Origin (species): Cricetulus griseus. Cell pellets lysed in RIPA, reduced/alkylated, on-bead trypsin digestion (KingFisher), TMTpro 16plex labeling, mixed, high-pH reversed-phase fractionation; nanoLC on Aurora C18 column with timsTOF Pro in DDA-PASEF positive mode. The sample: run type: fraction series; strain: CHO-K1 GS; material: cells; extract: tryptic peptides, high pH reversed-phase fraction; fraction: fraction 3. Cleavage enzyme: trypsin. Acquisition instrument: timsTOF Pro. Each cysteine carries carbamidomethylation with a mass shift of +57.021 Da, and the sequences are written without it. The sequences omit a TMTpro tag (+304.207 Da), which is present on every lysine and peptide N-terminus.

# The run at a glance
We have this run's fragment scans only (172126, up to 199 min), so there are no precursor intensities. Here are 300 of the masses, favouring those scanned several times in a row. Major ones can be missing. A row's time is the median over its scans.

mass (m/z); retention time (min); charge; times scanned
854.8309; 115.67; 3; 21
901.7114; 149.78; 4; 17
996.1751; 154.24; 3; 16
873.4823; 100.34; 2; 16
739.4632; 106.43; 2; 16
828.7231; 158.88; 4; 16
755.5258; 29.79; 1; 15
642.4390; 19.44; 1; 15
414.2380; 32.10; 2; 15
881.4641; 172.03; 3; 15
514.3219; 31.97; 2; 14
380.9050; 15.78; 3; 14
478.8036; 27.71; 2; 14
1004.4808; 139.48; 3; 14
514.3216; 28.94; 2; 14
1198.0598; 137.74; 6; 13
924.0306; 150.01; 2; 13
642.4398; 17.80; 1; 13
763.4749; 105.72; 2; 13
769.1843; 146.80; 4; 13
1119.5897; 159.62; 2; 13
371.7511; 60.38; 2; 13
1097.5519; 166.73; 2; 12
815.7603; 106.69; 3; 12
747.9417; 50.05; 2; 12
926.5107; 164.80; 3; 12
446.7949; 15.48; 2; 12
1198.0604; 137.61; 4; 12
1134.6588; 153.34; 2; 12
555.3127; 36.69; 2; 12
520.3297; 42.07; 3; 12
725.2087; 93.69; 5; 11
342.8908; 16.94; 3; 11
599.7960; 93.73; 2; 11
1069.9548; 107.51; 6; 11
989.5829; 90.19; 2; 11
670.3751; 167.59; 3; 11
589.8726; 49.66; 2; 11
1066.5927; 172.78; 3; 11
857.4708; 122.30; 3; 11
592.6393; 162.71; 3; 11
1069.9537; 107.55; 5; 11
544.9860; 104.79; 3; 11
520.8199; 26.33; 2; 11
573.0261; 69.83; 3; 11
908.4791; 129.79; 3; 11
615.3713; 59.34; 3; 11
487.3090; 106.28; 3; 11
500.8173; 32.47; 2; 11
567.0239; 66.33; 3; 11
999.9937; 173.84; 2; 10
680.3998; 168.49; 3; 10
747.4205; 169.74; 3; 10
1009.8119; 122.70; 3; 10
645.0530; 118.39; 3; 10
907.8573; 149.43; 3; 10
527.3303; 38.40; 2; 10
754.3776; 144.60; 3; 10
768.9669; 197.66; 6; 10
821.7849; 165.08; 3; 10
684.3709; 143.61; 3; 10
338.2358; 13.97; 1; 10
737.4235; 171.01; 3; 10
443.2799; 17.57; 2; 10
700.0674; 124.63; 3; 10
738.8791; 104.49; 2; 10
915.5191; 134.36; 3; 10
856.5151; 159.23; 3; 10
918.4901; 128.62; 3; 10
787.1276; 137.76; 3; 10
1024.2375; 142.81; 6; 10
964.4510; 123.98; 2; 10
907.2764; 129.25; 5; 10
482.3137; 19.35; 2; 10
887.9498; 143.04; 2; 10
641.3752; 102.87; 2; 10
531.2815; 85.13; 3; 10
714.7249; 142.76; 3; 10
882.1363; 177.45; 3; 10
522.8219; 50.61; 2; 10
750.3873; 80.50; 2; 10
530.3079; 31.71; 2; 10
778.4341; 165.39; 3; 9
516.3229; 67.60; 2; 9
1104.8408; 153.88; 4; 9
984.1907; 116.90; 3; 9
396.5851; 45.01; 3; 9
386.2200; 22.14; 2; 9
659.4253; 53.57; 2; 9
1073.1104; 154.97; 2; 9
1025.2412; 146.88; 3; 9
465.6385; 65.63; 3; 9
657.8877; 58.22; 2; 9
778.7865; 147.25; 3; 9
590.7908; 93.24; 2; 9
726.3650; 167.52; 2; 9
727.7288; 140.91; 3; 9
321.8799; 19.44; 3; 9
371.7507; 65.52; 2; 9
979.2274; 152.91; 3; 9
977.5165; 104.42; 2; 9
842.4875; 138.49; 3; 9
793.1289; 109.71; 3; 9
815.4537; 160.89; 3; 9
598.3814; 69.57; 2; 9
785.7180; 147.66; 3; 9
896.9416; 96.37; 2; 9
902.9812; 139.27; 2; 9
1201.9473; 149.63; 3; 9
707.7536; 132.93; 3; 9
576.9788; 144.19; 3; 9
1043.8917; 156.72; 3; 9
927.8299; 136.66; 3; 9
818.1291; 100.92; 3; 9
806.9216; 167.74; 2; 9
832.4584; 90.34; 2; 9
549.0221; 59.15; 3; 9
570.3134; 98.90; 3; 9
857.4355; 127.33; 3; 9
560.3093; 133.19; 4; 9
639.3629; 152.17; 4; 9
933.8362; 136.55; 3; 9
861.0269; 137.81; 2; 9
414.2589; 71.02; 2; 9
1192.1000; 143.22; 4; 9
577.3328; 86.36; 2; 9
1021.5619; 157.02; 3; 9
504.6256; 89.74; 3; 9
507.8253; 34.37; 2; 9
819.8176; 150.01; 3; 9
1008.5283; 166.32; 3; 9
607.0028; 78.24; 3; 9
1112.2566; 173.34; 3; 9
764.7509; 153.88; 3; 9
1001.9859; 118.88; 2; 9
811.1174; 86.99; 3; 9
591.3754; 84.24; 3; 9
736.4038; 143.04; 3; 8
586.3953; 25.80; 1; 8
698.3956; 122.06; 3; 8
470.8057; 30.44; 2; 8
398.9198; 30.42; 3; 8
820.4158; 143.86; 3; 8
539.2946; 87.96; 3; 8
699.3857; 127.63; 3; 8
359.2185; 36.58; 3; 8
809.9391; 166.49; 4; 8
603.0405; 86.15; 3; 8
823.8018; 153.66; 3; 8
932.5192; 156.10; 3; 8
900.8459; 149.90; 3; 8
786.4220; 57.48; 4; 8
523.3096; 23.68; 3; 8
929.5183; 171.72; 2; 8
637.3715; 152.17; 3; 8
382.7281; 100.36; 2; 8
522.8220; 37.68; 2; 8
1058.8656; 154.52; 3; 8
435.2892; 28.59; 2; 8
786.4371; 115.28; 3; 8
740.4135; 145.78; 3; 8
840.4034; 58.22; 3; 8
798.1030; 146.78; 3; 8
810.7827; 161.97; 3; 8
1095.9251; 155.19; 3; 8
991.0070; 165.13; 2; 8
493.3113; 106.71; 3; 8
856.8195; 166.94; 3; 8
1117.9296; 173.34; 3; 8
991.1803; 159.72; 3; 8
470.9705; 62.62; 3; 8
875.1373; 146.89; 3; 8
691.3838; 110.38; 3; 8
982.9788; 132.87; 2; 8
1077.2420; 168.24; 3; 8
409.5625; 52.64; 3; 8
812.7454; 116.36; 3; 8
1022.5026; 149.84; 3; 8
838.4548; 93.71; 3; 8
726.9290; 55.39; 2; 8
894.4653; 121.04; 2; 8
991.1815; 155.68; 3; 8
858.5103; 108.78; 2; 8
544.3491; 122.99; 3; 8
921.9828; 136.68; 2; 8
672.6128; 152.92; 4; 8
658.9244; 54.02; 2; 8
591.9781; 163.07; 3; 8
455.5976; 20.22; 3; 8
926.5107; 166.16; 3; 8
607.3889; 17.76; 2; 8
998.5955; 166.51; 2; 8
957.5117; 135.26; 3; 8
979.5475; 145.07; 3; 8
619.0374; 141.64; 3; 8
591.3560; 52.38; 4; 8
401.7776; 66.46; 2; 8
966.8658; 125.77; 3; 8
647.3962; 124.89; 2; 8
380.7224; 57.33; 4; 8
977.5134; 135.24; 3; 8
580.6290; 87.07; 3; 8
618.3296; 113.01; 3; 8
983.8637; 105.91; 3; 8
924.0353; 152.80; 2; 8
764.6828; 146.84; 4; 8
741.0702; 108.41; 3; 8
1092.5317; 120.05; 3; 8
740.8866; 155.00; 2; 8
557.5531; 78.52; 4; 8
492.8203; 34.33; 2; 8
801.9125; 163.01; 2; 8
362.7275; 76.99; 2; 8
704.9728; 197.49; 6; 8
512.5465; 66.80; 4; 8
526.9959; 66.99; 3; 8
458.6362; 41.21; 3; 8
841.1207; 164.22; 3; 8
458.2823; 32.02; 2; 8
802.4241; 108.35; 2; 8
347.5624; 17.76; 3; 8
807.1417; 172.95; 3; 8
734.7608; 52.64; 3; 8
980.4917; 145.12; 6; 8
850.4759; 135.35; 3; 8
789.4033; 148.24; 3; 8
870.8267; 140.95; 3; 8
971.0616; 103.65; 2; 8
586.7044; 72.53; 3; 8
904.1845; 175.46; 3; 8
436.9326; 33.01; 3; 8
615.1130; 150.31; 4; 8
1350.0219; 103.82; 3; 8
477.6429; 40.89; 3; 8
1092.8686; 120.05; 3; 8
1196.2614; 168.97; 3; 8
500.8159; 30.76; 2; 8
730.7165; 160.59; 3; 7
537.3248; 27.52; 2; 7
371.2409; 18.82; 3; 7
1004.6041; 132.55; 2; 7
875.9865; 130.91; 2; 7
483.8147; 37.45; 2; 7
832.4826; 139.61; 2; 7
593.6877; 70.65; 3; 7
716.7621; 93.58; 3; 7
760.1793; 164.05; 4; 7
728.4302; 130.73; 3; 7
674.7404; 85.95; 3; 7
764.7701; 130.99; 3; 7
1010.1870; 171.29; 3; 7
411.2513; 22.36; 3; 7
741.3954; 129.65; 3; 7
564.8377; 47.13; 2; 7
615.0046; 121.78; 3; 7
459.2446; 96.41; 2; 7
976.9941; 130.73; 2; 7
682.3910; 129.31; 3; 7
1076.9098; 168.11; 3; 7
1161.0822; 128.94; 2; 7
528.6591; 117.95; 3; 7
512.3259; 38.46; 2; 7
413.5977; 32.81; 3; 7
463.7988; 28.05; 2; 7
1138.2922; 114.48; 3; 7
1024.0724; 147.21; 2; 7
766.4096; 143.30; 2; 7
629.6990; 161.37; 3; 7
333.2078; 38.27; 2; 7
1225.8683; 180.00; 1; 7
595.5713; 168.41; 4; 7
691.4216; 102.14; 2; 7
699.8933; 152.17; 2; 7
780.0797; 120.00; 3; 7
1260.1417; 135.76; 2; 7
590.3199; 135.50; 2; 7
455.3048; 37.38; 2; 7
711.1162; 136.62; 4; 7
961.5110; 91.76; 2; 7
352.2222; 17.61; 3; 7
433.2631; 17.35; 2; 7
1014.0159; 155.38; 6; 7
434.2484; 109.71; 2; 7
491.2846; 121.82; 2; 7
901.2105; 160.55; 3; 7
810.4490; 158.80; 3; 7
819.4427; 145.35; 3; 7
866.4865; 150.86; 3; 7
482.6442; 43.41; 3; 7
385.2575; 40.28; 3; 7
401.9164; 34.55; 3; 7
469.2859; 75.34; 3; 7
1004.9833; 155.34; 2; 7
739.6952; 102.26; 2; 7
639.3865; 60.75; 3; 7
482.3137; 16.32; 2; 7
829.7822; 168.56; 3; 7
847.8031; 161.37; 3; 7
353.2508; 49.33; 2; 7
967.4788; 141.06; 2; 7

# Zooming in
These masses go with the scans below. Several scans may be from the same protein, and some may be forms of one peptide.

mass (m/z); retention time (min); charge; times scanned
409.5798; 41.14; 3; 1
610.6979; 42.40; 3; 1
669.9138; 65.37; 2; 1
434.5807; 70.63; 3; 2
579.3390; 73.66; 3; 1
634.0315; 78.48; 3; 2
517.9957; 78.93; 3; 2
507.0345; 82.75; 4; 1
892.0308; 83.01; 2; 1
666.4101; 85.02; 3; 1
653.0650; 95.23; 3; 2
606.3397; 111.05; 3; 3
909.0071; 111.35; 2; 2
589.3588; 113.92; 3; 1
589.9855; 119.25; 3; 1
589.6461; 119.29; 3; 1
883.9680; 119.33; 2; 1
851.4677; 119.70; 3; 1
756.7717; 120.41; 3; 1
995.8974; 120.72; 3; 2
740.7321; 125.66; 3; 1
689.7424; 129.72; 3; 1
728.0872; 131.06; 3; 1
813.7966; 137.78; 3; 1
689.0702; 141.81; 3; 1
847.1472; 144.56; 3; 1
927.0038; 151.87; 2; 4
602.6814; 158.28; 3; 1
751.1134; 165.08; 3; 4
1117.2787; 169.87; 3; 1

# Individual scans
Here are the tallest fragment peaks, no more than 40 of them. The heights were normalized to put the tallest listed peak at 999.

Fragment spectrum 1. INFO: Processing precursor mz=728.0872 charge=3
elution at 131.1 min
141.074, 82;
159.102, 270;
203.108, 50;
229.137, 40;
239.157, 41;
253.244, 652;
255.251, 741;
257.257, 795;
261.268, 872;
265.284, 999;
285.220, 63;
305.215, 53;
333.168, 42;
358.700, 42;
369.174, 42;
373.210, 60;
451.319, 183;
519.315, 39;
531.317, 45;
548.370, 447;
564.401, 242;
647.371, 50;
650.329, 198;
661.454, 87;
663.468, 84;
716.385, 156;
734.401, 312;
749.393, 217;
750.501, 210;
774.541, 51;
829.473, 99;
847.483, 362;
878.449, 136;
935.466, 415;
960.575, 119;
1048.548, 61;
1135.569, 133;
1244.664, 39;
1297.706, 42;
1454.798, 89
Peak labels: 451.319 is y1 +K | 548.370 is y2 +P | 661.454 is y3 +L | 774.541 is y4 +L | 650.329 is b3 +DTE | 749.393 is b4 +V | 878.449 is b5 +E | 935.466 is b6 +G | 1048.548 is b7 +L | 1135.569 is b8 +S | 373.210 is LSAT internal | 305.215 is whole tag
Assignment: DTEVEGLSATTLLPK
ID confidence: 0.99
Competing matches: none
From: PRA1 family protein (Rabac1, A0A8C2MWC7)
Probably mixed in: VDQSILTGESVSVIK, charge 3, m/z 728.43; its peaks: 564.401 is y2 | 647.371 is b3 | 663.468 is y3 | 734.401 is b4 | 750.501 is y4 | 847.483 is b5

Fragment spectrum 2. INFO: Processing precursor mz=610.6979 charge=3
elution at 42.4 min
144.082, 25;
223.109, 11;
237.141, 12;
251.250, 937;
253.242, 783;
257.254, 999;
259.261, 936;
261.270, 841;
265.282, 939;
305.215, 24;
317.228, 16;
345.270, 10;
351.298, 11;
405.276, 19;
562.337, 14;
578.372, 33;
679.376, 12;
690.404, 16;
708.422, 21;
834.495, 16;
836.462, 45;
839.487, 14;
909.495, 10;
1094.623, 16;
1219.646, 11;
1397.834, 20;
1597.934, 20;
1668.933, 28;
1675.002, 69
Peak labels: 708.422 is y3 +EQK | 1397.834 is y6 +QKE | 690.404 is b6++ | 405.276 is a1 | 305.215 is whole tag
Assignment: QQKEEQK
ID confidence: 0.90
Competing matches: none
From: Arginine and glutamate rich 1 (Arglu1, A0A8C2M911)

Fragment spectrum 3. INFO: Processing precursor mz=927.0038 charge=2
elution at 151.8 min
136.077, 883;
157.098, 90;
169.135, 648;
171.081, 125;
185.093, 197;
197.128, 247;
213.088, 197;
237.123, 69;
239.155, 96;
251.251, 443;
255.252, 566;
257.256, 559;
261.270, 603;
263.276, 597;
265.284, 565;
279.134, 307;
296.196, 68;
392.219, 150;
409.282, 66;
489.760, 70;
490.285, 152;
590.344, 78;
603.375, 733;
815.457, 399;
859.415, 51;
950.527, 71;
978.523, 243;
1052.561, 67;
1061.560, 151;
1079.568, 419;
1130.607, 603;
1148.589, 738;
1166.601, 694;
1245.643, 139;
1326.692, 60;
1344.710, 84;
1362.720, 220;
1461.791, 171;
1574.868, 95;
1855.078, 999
Peak labels: 490.285 is y4 | 1148.589 is b9 | 1362.720 is b11 +LT | 1344.710 is b11-H2O
Assignment: PEGGVSVSMLTALMR at M+1
ID confidence: 0.25
Competing matches: EGVPDEEGWVK [0.20]
The fragments do not clearly separate these candidates.

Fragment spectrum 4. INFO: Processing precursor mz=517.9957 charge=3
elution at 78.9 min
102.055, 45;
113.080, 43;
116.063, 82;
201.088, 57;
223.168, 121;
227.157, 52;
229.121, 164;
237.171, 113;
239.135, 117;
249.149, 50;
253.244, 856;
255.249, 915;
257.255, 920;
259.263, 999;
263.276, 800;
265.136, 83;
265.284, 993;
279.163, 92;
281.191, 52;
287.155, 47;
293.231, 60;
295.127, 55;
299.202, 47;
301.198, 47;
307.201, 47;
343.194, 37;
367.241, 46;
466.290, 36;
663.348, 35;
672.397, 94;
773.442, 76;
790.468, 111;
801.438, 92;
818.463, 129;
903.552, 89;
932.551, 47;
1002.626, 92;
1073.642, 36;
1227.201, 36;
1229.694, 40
Peak labels: 818.463 is b4 | 1073.642 is y7-H2O | 672.397 is b3-NH3 | 801.438 is b4-NH3 | 102.055 is imm(E)
Assignment: RVEELVAK
ID confidence: 0.30
Competing matches: none
From: Arginine and glutamate rich 1 (Arglu1, A0A8C2M911), if the peptide is right

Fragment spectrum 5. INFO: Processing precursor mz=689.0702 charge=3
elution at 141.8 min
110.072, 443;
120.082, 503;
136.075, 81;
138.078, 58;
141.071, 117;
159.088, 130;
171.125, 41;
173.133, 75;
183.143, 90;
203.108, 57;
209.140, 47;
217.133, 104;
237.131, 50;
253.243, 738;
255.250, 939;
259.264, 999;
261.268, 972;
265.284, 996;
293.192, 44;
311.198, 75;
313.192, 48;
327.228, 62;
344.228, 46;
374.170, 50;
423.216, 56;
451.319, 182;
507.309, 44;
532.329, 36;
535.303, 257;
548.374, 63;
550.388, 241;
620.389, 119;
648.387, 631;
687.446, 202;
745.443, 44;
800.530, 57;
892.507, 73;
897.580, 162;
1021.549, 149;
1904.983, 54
Peak labels: 451.319 is y1 +K | 550.388 is y2 +V | 687.446 is y3 +H | 344.228 is y3++ | 800.530 is y4 +L | 897.580 is y5 +P | 535.303 is b2 +TE | 648.387 is b3 +I | 745.443 is b4 +P | 892.507 is b5 +F | 1021.549 is b6 +E | 507.309 is a2 | 620.389 is a3 | 374.170 is PFE internal | 110.072 is imm(H) | 120.082 is imm(F)
Assignment: TEIPFEFPLHVK
ID confidence: 0.99
Competing matches: none
From: Vacuolar protein sorting-associated protein 26C (Vps26c, A0A8C2M4M6)

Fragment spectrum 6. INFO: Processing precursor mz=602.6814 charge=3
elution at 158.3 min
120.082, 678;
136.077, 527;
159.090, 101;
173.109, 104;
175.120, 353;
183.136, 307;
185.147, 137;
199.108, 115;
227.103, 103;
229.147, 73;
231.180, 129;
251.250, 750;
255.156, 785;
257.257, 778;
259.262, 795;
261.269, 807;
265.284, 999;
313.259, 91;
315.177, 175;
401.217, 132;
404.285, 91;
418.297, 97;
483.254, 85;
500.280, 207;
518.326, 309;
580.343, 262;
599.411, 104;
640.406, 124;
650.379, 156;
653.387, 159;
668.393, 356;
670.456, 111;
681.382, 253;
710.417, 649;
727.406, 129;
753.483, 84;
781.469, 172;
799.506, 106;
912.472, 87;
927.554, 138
Peak labels: 175.120 is y1 +R | 500.280 is y4 +PEV | 710.417 is y6 +PI | 912.472 is y8 +SD | 418.297 is b1 +L | 668.393 is b3 +YS | 781.469 is b4 +L | 483.254 is y4-NH3 | 650.379 is b3-H2O | 640.406 is a3 | 753.483 is a4 | 136.077 is imm(Y)
Assignment: LYSLLSDPIPEVR
ID confidence: 0.99
Competing matches: none
From: Regulatory-associated protein of mTOR (Rptor, A0A8C2LXW3)

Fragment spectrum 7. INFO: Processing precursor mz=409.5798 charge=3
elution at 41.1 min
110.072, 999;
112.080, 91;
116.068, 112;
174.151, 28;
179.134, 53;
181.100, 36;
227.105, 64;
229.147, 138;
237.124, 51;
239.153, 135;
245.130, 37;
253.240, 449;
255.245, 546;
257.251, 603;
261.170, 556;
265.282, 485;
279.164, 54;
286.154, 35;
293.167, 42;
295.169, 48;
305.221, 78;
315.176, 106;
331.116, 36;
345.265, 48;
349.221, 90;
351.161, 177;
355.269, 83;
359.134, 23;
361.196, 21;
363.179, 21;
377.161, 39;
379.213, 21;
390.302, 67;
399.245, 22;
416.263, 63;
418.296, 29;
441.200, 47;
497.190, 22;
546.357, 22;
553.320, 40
Peak labels: 416.263 is y3 +LQR | 553.320 is y4 +H | 418.296 is b1 +L | 546.357 is b2 +Q | 286.154 is y2-NH3 | 390.302 is a1 | 110.072 is imm(H)
Assignment: LQQHLQR
ID confidence: 0.90
Competing matches: none
From: Inhibitor of growth protein (Ing2, A0A3L7IIQ8)

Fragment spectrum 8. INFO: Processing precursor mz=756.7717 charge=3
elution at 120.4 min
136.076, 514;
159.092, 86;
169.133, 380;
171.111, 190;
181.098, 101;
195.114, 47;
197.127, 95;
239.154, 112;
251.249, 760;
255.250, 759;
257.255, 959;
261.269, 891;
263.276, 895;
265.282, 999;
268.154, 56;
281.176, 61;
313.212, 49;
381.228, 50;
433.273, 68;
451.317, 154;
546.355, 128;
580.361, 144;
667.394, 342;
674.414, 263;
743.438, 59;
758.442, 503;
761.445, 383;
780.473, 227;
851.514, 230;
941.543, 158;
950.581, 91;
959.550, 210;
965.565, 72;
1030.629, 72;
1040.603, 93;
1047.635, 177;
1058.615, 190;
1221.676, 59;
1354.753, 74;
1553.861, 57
Peak labels: 451.317 is y1 +K | 580.361 is y2 +E | 667.394 is y3 +S | 780.473 is y4 +L | 851.514 is y5 +A | 950.581 is y6 +V | 1047.635 is y7 +P | 433.273 is b1 +Q | 546.355 is b2 +L | 674.414 is b3 +Q | 761.445 is b4 +S | 959.550 is b6 +PT | 1058.615 is b7 +V | 1221.676 is b8 +Y | 743.438 is b4-H2O | 941.543 is b6-H2O | 1040.603 is b7-H2O | 136.076 is imm(Y)
Assignment: QLQSPTVYPVALSEK
ID confidence: 0.99
Competing matches: none
From: Nicotinate phosphoribosyltransferase (H671_2g6375, A0A061IGU8)

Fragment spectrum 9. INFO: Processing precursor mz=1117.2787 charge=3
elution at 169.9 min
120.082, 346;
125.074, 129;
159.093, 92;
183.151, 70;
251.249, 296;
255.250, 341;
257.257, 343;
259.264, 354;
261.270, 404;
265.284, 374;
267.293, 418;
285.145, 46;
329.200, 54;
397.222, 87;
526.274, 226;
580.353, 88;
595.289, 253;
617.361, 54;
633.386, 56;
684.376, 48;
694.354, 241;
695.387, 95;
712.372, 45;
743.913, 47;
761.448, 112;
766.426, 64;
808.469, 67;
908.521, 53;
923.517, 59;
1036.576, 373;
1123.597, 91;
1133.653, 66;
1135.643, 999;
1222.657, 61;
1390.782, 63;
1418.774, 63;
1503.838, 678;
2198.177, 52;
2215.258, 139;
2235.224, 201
Peak labels: 580.353 is y2 +EK | 695.387 is y3 +D | 808.469 is y4 +I | 1123.597 is y7 +SNN | 1222.657 is y8 +V | 1503.838 is y11 +PIA | 633.386 is b4 | 761.448 is b5 +Q | 908.521 is b6 +F | 1036.576 is b7 +Q | 1135.643 is b8 +V | 1418.774 is b10 +PW | 743.913 is y11-NH3++ | 2198.177 is y17-NH3 | 1390.782 is a10 | 397.222 is PWL internal | 120.082 is imm(F) | 159.093 is imm(W)
Assignment: TVGAQFQVPWLESVPIAVSNNIDEK
ID confidence: 0.98
Competing matches: none
From: Nicotinate phosphoribosyltransferase (H671_2g6375, A0A061IGU8)

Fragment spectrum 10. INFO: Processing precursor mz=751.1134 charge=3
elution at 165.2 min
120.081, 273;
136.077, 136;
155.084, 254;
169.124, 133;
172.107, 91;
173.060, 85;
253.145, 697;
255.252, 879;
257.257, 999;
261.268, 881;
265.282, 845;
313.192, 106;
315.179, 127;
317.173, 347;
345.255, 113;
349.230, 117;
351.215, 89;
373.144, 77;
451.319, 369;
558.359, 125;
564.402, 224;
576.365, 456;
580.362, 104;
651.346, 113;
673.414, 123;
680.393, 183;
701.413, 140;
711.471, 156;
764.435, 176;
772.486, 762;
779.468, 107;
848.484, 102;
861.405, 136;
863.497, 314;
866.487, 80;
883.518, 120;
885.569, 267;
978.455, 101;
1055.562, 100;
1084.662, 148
Peak labels: 451.319 is y1 +K | 580.362 is y2 +E | 651.346 is b3 +CVS | 764.435 is b4 +L | 863.497 is b5 +V
Assignment: CVSLVPGVTLDLIEK
ID confidence: 0.90
Competing matches: none
From: Regulatory-associated protein of mTOR (Rptor, A0A8C2LXW3)
Probably mixed in: LGTPVLQALGDGDFIK, charge 3, m/z 751.44; its peaks: 564.402 is y2 | 576.365 is b3 | 711.471 is y3 | 772.486 is b5 | 883.518 is y5 | 885.569 is b6 | 1055.562 is y7 | 1084.662 is b8

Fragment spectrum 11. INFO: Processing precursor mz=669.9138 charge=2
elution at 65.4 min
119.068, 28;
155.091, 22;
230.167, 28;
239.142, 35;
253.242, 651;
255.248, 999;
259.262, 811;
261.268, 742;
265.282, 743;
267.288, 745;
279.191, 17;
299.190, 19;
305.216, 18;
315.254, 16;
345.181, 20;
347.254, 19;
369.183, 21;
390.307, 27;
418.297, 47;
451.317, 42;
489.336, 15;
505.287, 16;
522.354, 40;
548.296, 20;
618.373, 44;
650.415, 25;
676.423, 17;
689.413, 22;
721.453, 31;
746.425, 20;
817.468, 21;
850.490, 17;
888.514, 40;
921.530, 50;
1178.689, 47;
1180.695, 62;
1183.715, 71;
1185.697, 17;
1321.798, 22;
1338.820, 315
Peak labels: 451.317 is y1 +K | 522.354 is y2 +A | 650.415 is y3 +Q | 721.453 is y4 +A | 850.490 is y5 +E | 921.530 is y6 +A | 418.297 is b1 +I | 489.336 is b2 +A | 618.373 is b3 +E | 689.413 is b4 +A | 817.468 is b5 +Q | 888.514 is b6 +A | 390.307 is a1 | 1338.820 is parent | 305.216 is whole tag
Assignment: IAEAQAK
ID confidence: 0.90
Competing matches: none
From: Arginine and glutamate rich 1 (Arglu1, A0A8C2M911)

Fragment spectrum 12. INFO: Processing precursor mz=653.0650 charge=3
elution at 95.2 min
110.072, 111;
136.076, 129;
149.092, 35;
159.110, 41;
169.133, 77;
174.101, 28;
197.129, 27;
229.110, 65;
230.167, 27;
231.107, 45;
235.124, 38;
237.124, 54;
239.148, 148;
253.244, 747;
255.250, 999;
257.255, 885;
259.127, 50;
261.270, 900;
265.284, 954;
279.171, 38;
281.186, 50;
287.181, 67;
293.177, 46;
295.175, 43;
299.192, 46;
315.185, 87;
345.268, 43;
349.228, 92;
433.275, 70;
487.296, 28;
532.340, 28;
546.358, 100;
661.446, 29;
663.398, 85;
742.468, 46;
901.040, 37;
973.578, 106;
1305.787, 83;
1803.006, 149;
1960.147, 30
Peak labels: 973.578 is y6 | 487.296 is y6++ | 433.275 is b1 +Q | 546.358 is b2 +L
Assignment: QLPVLEPGDKPR
ID confidence: 0.90
Competing matches: none
From: Rab9 effector protein with kelch motifs (Rabepk, G3I8S0)

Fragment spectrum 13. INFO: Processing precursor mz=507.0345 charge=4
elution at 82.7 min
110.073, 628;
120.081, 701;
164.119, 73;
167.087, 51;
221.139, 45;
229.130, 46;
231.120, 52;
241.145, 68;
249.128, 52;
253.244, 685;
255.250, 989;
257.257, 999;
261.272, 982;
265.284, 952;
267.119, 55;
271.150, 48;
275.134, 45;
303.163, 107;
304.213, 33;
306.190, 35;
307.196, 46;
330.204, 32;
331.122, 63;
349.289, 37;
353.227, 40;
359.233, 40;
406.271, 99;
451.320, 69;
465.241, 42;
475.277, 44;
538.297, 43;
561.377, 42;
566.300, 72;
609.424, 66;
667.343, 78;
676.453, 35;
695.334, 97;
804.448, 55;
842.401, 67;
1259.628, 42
Peak labels: 451.320 is y1 +K | 566.300 is b2 +TC | 695.334 is b3 +E | 842.401 is b4 +F | 330.204 is y3-NH3++ | 538.297 is a2 | 667.343 is a3 | 110.073 is imm(H) | 120.081 is imm(F)
Assignment: TCEFIVHSAPQK
ID confidence: 0.90
Competing matches: none
From: Vacuolar protein sorting-associated protein 26C (Vps26c, A0A8C2M4M6)

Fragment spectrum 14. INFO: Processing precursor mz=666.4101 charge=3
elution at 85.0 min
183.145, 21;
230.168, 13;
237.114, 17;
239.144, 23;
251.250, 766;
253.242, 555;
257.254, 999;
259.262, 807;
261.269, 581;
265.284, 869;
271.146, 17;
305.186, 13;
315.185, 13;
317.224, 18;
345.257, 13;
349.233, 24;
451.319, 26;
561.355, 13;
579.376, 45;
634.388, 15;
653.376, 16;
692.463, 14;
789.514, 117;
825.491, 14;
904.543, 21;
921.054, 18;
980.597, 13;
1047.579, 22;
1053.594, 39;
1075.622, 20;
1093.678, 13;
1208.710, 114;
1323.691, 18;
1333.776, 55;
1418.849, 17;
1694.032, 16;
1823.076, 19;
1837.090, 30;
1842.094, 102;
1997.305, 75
Peak labels: 451.319 is y1 +K | 579.376 is y2 +Q | 692.463 is y3 +I | 789.514 is y4 +P | 904.543 is y5 +D | 980.597 is b3 +NKE | 1093.678 is b4 +L | 1208.710 is b5 +D | 653.376 is b6++ +P | 1418.849 is b7 +I
Assignment: NKELDPIQK
ID confidence: 0.90
Competing matches: none
From: ATP synthase peripheral stalk subunit F6, mitochondrial (I79_011928, G3HMG7)

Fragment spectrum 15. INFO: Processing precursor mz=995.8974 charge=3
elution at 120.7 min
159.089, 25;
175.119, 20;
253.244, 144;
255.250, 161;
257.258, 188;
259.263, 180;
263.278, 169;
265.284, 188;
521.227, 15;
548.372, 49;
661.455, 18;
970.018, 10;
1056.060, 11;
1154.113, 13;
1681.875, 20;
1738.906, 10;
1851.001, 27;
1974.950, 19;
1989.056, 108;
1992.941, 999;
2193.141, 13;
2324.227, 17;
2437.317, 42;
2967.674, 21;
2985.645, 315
Against scan 1, this peptide measures about 803.43 Da heavier. Recurring here: scan 1's y2 and y3. Shifted by that mass: that scan's b5 to 1681.875 (b9 here), b6 to 1738.906 (b10 here).
Peak labels: 548.372 is y2 +PK | 661.455 is y3 +L | 1681.875 is b9 | 1738.906 is b10 +G | 970.018 is b12++ +LS | 1056.060 is b14++ +AT | 1154.113 is b16-H2O++
Assignment: DQQKDTEVEGLSATTLLPK
ID confidence: 0.90
Competing matches: none
From: PRA1 family protein (Rabac1, A0A8C2MWC7)

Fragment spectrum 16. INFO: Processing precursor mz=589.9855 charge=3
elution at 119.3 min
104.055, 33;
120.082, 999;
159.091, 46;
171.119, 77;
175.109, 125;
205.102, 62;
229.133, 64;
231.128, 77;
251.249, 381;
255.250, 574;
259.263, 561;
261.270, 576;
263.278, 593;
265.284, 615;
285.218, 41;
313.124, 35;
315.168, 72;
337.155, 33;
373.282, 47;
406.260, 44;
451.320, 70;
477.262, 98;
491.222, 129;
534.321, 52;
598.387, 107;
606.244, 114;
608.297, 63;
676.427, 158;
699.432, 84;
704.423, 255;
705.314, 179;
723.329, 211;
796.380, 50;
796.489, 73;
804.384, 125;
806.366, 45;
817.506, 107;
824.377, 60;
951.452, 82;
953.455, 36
Peak labels: 451.320 is y1 +K | 598.387 is y2 +F | 699.432 is y3 +T | 796.489 is y4 +P | 477.262 is b2 +GD | 608.297 is b3 +M | 723.329 is b4 +D | 824.377 is b5 +T | 705.314 is b4-H2O | 806.366 is b5-H2O | 796.380 is a5 | 120.082 is imm(F)
Assignment: GDMDTFPTFK at M+1
ID confidence: 0.90
Competing matches: none
From: ATP synthase peripheral stalk subunit F6, mitochondrial (I79_011928, G3HMG7)

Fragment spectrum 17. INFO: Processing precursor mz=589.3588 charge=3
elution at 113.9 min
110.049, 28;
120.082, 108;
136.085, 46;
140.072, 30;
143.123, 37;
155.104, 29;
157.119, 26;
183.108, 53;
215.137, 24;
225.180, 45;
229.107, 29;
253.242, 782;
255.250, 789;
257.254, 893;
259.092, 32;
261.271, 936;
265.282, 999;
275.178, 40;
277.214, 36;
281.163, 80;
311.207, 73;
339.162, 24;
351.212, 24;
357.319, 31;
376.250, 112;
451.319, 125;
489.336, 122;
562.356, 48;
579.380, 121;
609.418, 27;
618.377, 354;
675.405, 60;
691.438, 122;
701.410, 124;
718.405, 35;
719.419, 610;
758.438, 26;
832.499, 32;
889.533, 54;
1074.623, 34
Peak labels: 451.319 is y1 +K | 579.380 is y2 +Q | 376.250 is b1 +A | 489.336 is b2 +L | 618.377 is b3 +E | 719.419 is b4 +T | 832.499 is b5 +I | 889.533 is b6 +G | 1074.623 is b8 +AN | 562.356 is y2-NH3 | 701.410 is b4-H2O
Assignment: ALETIGANLQK
ID confidence: 0.99
Competing matches: none
From: Regulatory-associated protein of mTOR (Rptor, A0A8C2LXW3)

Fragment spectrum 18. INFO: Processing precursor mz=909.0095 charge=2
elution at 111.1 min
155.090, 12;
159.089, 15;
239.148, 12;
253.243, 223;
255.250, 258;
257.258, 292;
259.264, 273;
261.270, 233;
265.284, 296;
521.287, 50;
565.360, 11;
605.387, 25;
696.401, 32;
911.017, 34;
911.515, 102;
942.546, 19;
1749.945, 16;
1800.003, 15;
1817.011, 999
Peak labels: 565.360 is y2 +NK | 696.401 is y3 +M | 942.546 is y5 +FV | 521.287 is b2 +TD | 1817.011 is parent
Assignment: TDPGTVFVMNK
ID confidence: 0.90
Competing matches: none
From: ATP synthase peripheral stalk subunit F6, mitochondrial (I79_011928, G3HMG7)

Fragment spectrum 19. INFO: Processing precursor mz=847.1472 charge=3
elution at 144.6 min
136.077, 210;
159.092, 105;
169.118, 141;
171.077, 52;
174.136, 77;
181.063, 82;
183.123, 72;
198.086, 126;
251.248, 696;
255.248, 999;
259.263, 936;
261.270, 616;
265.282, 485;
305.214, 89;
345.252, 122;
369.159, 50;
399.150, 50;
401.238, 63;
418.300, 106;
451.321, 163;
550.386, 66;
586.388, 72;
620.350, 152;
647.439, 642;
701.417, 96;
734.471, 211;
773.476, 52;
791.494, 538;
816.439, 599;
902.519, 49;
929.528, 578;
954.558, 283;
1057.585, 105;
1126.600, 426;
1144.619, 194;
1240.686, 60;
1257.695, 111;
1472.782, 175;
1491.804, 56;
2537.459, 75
Peak labels: 451.321 is y1 +K | 550.386 is y2 +V | 647.439 is y3 +P | 734.471 is y4 +S | 791.494 is y5 +G | 954.558 is y6 +Y | 418.300 is b1 +L | 586.388 is b3 +PA | 701.417 is b4 +D | 816.439 is b5 +D | 929.528 is b6 +I | 1057.585 is b7 +Q | 1144.619 is b8 +S | 1257.695 is b9 +I | 1472.782 is b11 +QS | 773.476 is y5-H2O | 1126.600 is b8-H2O | 1240.686 is b9-NH3 | 399.150 is PADD internal | 136.077 is imm(Y) | 305.214 is whole tag
Assignment: LPADDIQSIQSLYGSPVK
ID confidence: 0.99
Competing matches: none
From: Macrophage metalloelastase (Mmp12, G3GUV3)

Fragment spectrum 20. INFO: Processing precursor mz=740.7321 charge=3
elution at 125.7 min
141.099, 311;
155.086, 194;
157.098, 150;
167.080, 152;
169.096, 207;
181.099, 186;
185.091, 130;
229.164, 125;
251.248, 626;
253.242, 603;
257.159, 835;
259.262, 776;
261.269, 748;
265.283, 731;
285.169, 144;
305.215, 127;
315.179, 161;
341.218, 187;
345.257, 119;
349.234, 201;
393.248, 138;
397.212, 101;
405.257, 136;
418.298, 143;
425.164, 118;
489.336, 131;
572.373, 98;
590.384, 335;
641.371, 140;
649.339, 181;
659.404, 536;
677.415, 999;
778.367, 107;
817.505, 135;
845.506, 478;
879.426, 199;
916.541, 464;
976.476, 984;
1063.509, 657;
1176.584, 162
Peak labels: 649.339 is y5 | 879.426 is y7 +TE | 976.476 is y8 +P | 1063.509 is y9 +S | 1176.584 is y10 +L | 418.298 is b1 +I | 489.336 is b2 +A | 590.384 is b3 +T | 677.415 is b4 +S | 845.506 is b6 +PA | 916.541 is b7 +A | 572.373 is b3-H2O | 659.404 is b4-H2O | 817.505 is a6 | 157.098 is SP-CO internal | 167.080 is SP-H2O internal | 169.096 is PA internal | 185.091 is SP internal | 305.215 is whole tag
Assignment: IATSPAAQLSPTELTEMR
ID confidence: 0.99
Competing matches: none
From: ATP synthase peripheral stalk subunit F6, mitochondrial (I79_011928, G3HMG7)

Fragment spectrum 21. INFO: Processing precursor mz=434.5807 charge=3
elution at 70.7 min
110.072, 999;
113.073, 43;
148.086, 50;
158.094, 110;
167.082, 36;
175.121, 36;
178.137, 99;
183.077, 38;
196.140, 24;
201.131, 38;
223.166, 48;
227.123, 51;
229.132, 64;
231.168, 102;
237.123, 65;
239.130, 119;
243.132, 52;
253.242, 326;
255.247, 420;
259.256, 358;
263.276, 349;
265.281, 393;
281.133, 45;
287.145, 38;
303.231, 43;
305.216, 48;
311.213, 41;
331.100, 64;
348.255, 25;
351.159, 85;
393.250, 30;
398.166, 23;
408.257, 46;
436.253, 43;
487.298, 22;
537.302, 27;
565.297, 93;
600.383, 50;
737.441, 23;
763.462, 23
Peak labels: 175.121 is y1 +R | 487.298 is y4 +AQL | 600.383 is y5 +L | 737.441 is y6 +H | 436.253 is b1 +M | 565.297 is b2 +E | 158.094 is y1-NH3 | 408.257 is a1 | 537.302 is a2 | 110.072 is imm(H) | 305.216 is whole tag
Assignment: MEHLAQLR
ID confidence: 0.98
Competing matches: none
From: Ribosomal RNA-processing protein 7 homolog A (Rrp7a, A0A9J7FA88)

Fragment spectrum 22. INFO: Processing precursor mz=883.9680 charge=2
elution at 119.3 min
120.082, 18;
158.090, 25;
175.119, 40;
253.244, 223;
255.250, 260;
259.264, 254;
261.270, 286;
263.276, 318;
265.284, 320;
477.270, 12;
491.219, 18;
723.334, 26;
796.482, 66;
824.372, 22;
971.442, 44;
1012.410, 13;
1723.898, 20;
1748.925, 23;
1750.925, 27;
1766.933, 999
Peak labels: 796.482 is y4 | 477.270 is b2 +GD | 723.334 is b4 +MD | 824.372 is b5 +T | 971.442 is b6 +F | 120.082 is imm(F)
Assignment: GDMDTFPTFK
ID confidence: 0.90
Competing matches: none
From: ATP synthase peripheral stalk subunit F6, mitochondrial (I79_011928, G3HMG7)

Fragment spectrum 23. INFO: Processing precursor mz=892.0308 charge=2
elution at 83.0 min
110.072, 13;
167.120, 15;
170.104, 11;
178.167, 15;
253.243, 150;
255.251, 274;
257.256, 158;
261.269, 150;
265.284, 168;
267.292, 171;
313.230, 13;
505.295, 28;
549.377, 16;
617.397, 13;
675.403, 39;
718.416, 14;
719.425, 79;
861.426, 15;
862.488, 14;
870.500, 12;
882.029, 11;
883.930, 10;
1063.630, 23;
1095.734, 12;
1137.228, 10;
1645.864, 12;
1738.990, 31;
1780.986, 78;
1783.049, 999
Peak labels: 505.295 is b2 +AE | 719.425 is b4 +IT
Assignment: AEITPPPPQPK
ID confidence: 0.60
Competing matches: none
From: Dihydrolipoamide acetyltransferase component of pyruvate dehydrogenase complex (LOC100759869, A0A9J7F613), if the peptide is right

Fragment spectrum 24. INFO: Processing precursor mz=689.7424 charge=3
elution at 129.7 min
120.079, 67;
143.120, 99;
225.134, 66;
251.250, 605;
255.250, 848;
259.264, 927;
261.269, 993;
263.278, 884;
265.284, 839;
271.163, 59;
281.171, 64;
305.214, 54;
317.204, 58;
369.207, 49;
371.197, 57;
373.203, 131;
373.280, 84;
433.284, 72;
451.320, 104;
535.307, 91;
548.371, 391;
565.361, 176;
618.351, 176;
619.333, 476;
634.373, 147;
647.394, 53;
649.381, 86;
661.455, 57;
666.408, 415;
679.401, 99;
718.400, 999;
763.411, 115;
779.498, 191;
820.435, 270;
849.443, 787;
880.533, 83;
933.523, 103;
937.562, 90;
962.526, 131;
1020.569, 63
Compared with scan 1, the neutral mass is about 115.03 Da lighter. Recurring here: that scan's y1, y2 and y3. Shifted by that mass: scan 1's b3 to 535.307 (b2 here), b4 to 634.373 (b3 here), b5 to 763.411 (b4 here), b6 to 820.435 (b5 here), b7 to 933.523 (b6 here).
Peak labels: 451.320 is y1 +K | 548.371 is y2 +P | 661.455 is y3 +L | 535.307 is b2 +TE | 634.373 is b3 +V | 763.411 is b4 +E | 820.435 is b5 +G | 933.523 is b6 +L | 1020.569 is b7 +S | 305.214 is whole tag
Assignment: TEVEGLSATTLLPK
ID confidence: 0.90
Competing matches: none
From: PRA1 family protein (Rabac1, A0A8C2MWC7)

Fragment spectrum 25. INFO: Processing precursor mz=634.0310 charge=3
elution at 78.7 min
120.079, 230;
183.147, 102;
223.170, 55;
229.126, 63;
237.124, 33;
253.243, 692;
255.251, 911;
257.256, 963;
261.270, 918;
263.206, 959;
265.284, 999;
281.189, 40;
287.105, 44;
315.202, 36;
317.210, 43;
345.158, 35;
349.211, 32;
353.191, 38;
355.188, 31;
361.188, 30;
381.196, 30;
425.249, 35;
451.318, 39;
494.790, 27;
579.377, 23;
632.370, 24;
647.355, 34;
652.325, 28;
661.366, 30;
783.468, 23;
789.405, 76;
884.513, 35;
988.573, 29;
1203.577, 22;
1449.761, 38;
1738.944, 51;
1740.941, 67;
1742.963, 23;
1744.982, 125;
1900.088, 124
Peak labels: 451.318 is y1 +K | 579.377 is y2 +Q | 783.468 is y4 +GF | 884.513 is y5 +T | 1449.761 is b10 | 789.405 is b4-NH3 | 120.079 is imm(F)
Assignment: DRTEPITGFQK
ID confidence: 0.90
Competing matches: none
From: Dihydrolipoamide acetyltransferase component of pyruvate dehydrogenase complex (LOC100759869, A0A9J7F613)

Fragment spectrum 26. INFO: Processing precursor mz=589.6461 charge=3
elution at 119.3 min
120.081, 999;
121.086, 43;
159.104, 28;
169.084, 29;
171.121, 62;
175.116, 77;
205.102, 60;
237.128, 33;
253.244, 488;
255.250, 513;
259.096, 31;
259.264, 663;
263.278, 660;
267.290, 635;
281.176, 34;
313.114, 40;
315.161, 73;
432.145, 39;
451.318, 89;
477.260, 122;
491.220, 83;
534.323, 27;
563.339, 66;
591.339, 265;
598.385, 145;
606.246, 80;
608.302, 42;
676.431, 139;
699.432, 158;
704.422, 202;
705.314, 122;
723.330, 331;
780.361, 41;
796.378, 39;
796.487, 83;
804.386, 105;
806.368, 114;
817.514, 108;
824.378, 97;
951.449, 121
The same neutral mass as scan 22, in a different charge state and at about the same time. Recurring here: scan 22's b2, b4, b5 and y4.
Peak labels: 451.318 is y1 +K | 598.385 is y2 +F | 699.432 is y3 +T | 796.487 is y4 +P | 477.260 is b2 +GD | 608.302 is b3 +M | 723.330 is b4 +D | 824.378 is b5 +T | 705.314 is b4-H2O | 806.368 is b5-H2O | 796.378 is a5 | 120.081 is imm(F) | 121.086 is imm(F) isotope
Assignment: GDMDTFPTFK
ID confidence: 0.99
Competing matches: none
From: ATP synthase peripheral stalk subunit F6, mitochondrial (I79_011928, G3HMG7)

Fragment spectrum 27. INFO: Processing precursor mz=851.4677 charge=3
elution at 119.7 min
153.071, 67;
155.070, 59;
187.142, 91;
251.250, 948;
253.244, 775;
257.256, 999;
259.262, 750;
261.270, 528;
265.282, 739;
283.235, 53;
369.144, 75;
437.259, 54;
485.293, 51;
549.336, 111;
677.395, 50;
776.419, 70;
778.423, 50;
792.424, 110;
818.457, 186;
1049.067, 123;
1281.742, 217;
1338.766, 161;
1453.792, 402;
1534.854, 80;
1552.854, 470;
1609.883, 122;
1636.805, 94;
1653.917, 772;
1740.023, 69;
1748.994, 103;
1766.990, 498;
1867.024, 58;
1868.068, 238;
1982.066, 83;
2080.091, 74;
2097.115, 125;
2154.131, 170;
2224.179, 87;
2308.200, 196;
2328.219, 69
Peak labels: none
Assignment: not identified

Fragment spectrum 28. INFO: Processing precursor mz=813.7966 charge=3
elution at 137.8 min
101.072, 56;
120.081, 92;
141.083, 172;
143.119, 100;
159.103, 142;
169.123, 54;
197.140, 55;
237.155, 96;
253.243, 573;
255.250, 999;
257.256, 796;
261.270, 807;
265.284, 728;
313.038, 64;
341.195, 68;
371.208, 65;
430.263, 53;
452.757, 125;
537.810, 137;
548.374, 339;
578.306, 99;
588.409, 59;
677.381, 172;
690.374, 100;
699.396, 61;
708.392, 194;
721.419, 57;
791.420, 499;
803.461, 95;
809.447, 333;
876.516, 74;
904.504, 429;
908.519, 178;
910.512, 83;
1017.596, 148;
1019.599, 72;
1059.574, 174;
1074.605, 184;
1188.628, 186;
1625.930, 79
Peak labels: 548.374 is y2 +PK | 708.392 is y3 +C | 809.447 is y4 +T | 908.519 is y5 +V | 578.306 is b3 +GSE | 677.381 is b4 +V | 791.420 is b5 +N | 904.504 is b6 +I | 1017.596 is b7 +I | 1074.605 is b8 +G
Assignment: GSEVNIIGIGTSVVTCPK
ID confidence: 0.99
Competing matches: none
From: Nicotinate phosphoribosyltransferase (H671_2g6375, A0A061IGU8)

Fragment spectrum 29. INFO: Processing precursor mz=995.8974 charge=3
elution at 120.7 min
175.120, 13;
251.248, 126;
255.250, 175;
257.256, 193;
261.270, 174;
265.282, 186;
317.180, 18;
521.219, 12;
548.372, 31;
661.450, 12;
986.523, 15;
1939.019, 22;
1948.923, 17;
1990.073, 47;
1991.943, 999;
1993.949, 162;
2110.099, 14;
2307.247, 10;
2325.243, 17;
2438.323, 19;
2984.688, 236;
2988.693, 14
Relative to scan 1, the neutral mass is about 803.43 Da heavier. Shared peaks include that scan's y2 and y3. Shifted by that mass: that scan's b8 to 1939.019 (b12 here).
Peak labels: 548.372 is y2 +PK | 661.450 is y3 +L | 1939.019 is b12 | 2325.243 is b16 | 2438.323 is b17 +L | 2307.247 is b16-H2O
Assignment: DQQKDTEVEGLSATTLLPK
ID confidence: 0.60
Competing matches: none
From: PRA1 family protein (Rabac1, A0A8C2MWC7), if the peptide is right

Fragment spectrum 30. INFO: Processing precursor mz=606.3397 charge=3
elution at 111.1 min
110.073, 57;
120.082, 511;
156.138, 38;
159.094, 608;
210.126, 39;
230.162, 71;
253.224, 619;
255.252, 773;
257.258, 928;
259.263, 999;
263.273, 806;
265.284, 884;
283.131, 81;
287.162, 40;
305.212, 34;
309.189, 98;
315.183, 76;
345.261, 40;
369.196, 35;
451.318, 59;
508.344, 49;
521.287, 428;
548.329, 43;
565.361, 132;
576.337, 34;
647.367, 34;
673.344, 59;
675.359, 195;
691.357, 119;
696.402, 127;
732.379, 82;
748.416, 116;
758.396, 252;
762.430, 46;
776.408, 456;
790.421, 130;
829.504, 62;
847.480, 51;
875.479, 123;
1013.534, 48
The same neutral mass as scan 18, at another charge and at about the same time. Shared peaks include that scan's b2, y2 and y3.
Peak labels: 451.318 is y1 +K | 565.361 is y2 +N | 696.402 is y3 +M | 521.287 is b2 +TD | 675.359 is b4 +PG | 776.408 is b5 +T | 875.479 is b6 +V | 548.329 is y2-NH3 | 758.396 is b5-H2O | 647.367 is a4 | 748.416 is a5 | 847.480 is a6 | 120.082 is imm(F) | 305.212 is whole tag
Assignment: TDPGTVFVMNK
ID confidence: 0.99
Competing matches: none
From: ATP synthase peripheral stalk subunit F6, mitochondrial (I79_011928, G3HMG7)

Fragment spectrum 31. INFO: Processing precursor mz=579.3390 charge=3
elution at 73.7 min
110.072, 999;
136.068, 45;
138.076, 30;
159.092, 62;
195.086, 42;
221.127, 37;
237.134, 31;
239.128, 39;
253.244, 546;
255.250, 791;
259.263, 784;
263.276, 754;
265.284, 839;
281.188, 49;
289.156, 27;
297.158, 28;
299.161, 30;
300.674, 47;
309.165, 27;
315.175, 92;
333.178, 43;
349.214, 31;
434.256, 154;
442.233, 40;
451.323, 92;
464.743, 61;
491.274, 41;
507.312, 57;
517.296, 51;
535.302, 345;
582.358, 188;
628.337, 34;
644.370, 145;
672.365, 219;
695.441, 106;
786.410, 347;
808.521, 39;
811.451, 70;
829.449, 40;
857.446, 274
Peak labels: 451.323 is y1 +K | 582.358 is y2 +M | 695.441 is y3 +I | 808.521 is y4 +I | 434.256 is b1 +E | 535.302 is b2 +T | 672.365 is b3 +H | 786.410 is b4 +N | 857.446 is b5 +A | 464.743 is b6++ +A | 517.296 is b2-H2O | 507.312 is a2 | 644.370 is a3 | 829.449 is a5 | 110.072 is imm(H)
Assignment: ETHNAAIIMK
ID confidence: 0.99
Competing matches: none
From: Glia maturation factor (Gmfb, A0A9J7J577)

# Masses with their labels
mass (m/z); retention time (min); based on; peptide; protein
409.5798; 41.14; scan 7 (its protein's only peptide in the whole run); LQQHLQR; Ing2 (rests on one peptide)
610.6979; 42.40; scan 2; QQKEEQK; Arglu1
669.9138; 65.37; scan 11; IAEAQAK; Arglu1
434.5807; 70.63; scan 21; MEHLAQLR; Rrp7a
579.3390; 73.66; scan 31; ETHNAAIIMK; Gmfb
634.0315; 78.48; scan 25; DRTEPITGFQK; Dihydrolipoamide acetyltransferase component of pyruvate dehydrogenase complex (A0A9J7F613)
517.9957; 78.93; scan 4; RVEELVAK (only a guess); Arglu1, if the peptide is right
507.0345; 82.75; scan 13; TCEFIVHSAPQK; Vps26c
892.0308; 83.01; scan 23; AEITPPPPQPK (uncertain); Dihydrolipoamide acetyltransferase component of pyruvate dehydrogenase complex (A0A9J7F613), if the peptide is right
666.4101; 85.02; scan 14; NKELDPIQK; ATP synthase peripheral stalk subunit F6, mitochondrial (G3HMG7)
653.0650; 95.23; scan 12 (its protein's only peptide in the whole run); QLPVLEPGDKPR; Rabepk (rests on one peptide)
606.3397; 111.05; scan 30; TDPGTVFVMNK; ATP synthase peripheral stalk subunit F6, mitochondrial (G3HMG7)
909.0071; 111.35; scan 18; TDPGTVFVMNK; ATP synthase peripheral stalk subunit F6, mitochondrial (G3HMG7)
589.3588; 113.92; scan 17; ALETIGANLQK; Rptor
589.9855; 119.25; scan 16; GDMDTFPTFK at M+1; ATP synthase peripheral stalk subunit F6, mitochondrial (G3HMG7)
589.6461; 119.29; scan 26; GDMDTFPTFK; ATP synthase peripheral stalk subunit F6, mitochondrial (G3HMG7)
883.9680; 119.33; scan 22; GDMDTFPTFK; ATP synthase peripheral stalk subunit F6, mitochondrial (G3HMG7)
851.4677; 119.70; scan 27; unlabelled; -
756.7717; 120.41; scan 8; QLQSPTVYPVALSEK; Nicotinate phosphoribosyltransferase (A0A061IGU8)
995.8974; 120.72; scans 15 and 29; DQQKDTEVEGLSATTLLPK; Rabac1
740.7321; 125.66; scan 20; IATSPAAQLSPTELTEMR; ATP synthase peripheral stalk subunit F6, mitochondrial (G3HMG7)
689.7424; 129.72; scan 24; TEVEGLSATTLLPK; Rabac1
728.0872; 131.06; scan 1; DTEVEGLSATTLLPK; Rabac1
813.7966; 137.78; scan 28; GSEVNIIGIGTSVVTCPK; Nicotinate phosphoribosyltransferase (A0A061IGU8)
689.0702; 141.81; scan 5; TEIPFEFPLHVK; Vps26c
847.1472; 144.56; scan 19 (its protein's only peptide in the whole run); LPADDIQSIQSLYGSPVK; Mmp12 (rests on one peptide)
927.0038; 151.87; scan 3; PEGGVSVSMLTALMR at M+1 (only a guess); -
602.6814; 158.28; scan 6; LYSLLSDPIPEVR; Rptor
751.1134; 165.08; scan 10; CVSLVPGVTLDLIEK; Rptor
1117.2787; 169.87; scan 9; TVGAQFQVPWLESVPIAVSNNIDEK; Nicotinate phosphoribosyltransferase (A0A061IGU8)

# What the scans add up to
- Scans 1, 15 and 24: 3 peptides of PRA1 family protein (Rabac1, A0A8C2MWC7). These scans cover residues 6-24 of its 185 residues. Scan 29 may belong here too.
- Scans 2 and 11: 2 peptides of Arginine and glutamate rich 1 (Arglu1, A0A8C2M911). These scans cover residues 210-216 and 245-251 of its 271 residues. Scan 4 may belong here too.
- Scans 5 and 13: 2 peptides of Vacuolar protein sorting-associated protein 26C (Vps26c, A0A8C2M4M6). These scans cover residues 89-100 and 136-147 of its 297 residues.
- Scans 6, 10 and 17: 3 peptides of Regulatory-associated protein of mTOR (Rptor, A0A8C2LXW3). These scans cover residues 98-108, 283-297 and 604-616 of its 1335 residues.
- Scans 8, 9 and 28: 3 peptides of Nicotinate phosphoribosyltransferase (H671_2g6375, A0A061IGU8). These scans cover residues 335-359, 368-385 and 508-522 of its 973 residues.
- Scans 14, 16, 18, 20, 22, 26 and 30: 4 peptides of ATP synthase peripheral stalk subunit F6, mitochondrial (I79_011928, G3HMG7). These scans cover residues 33-41, 85-94, 99-116 and 145-155 of its 328 residues.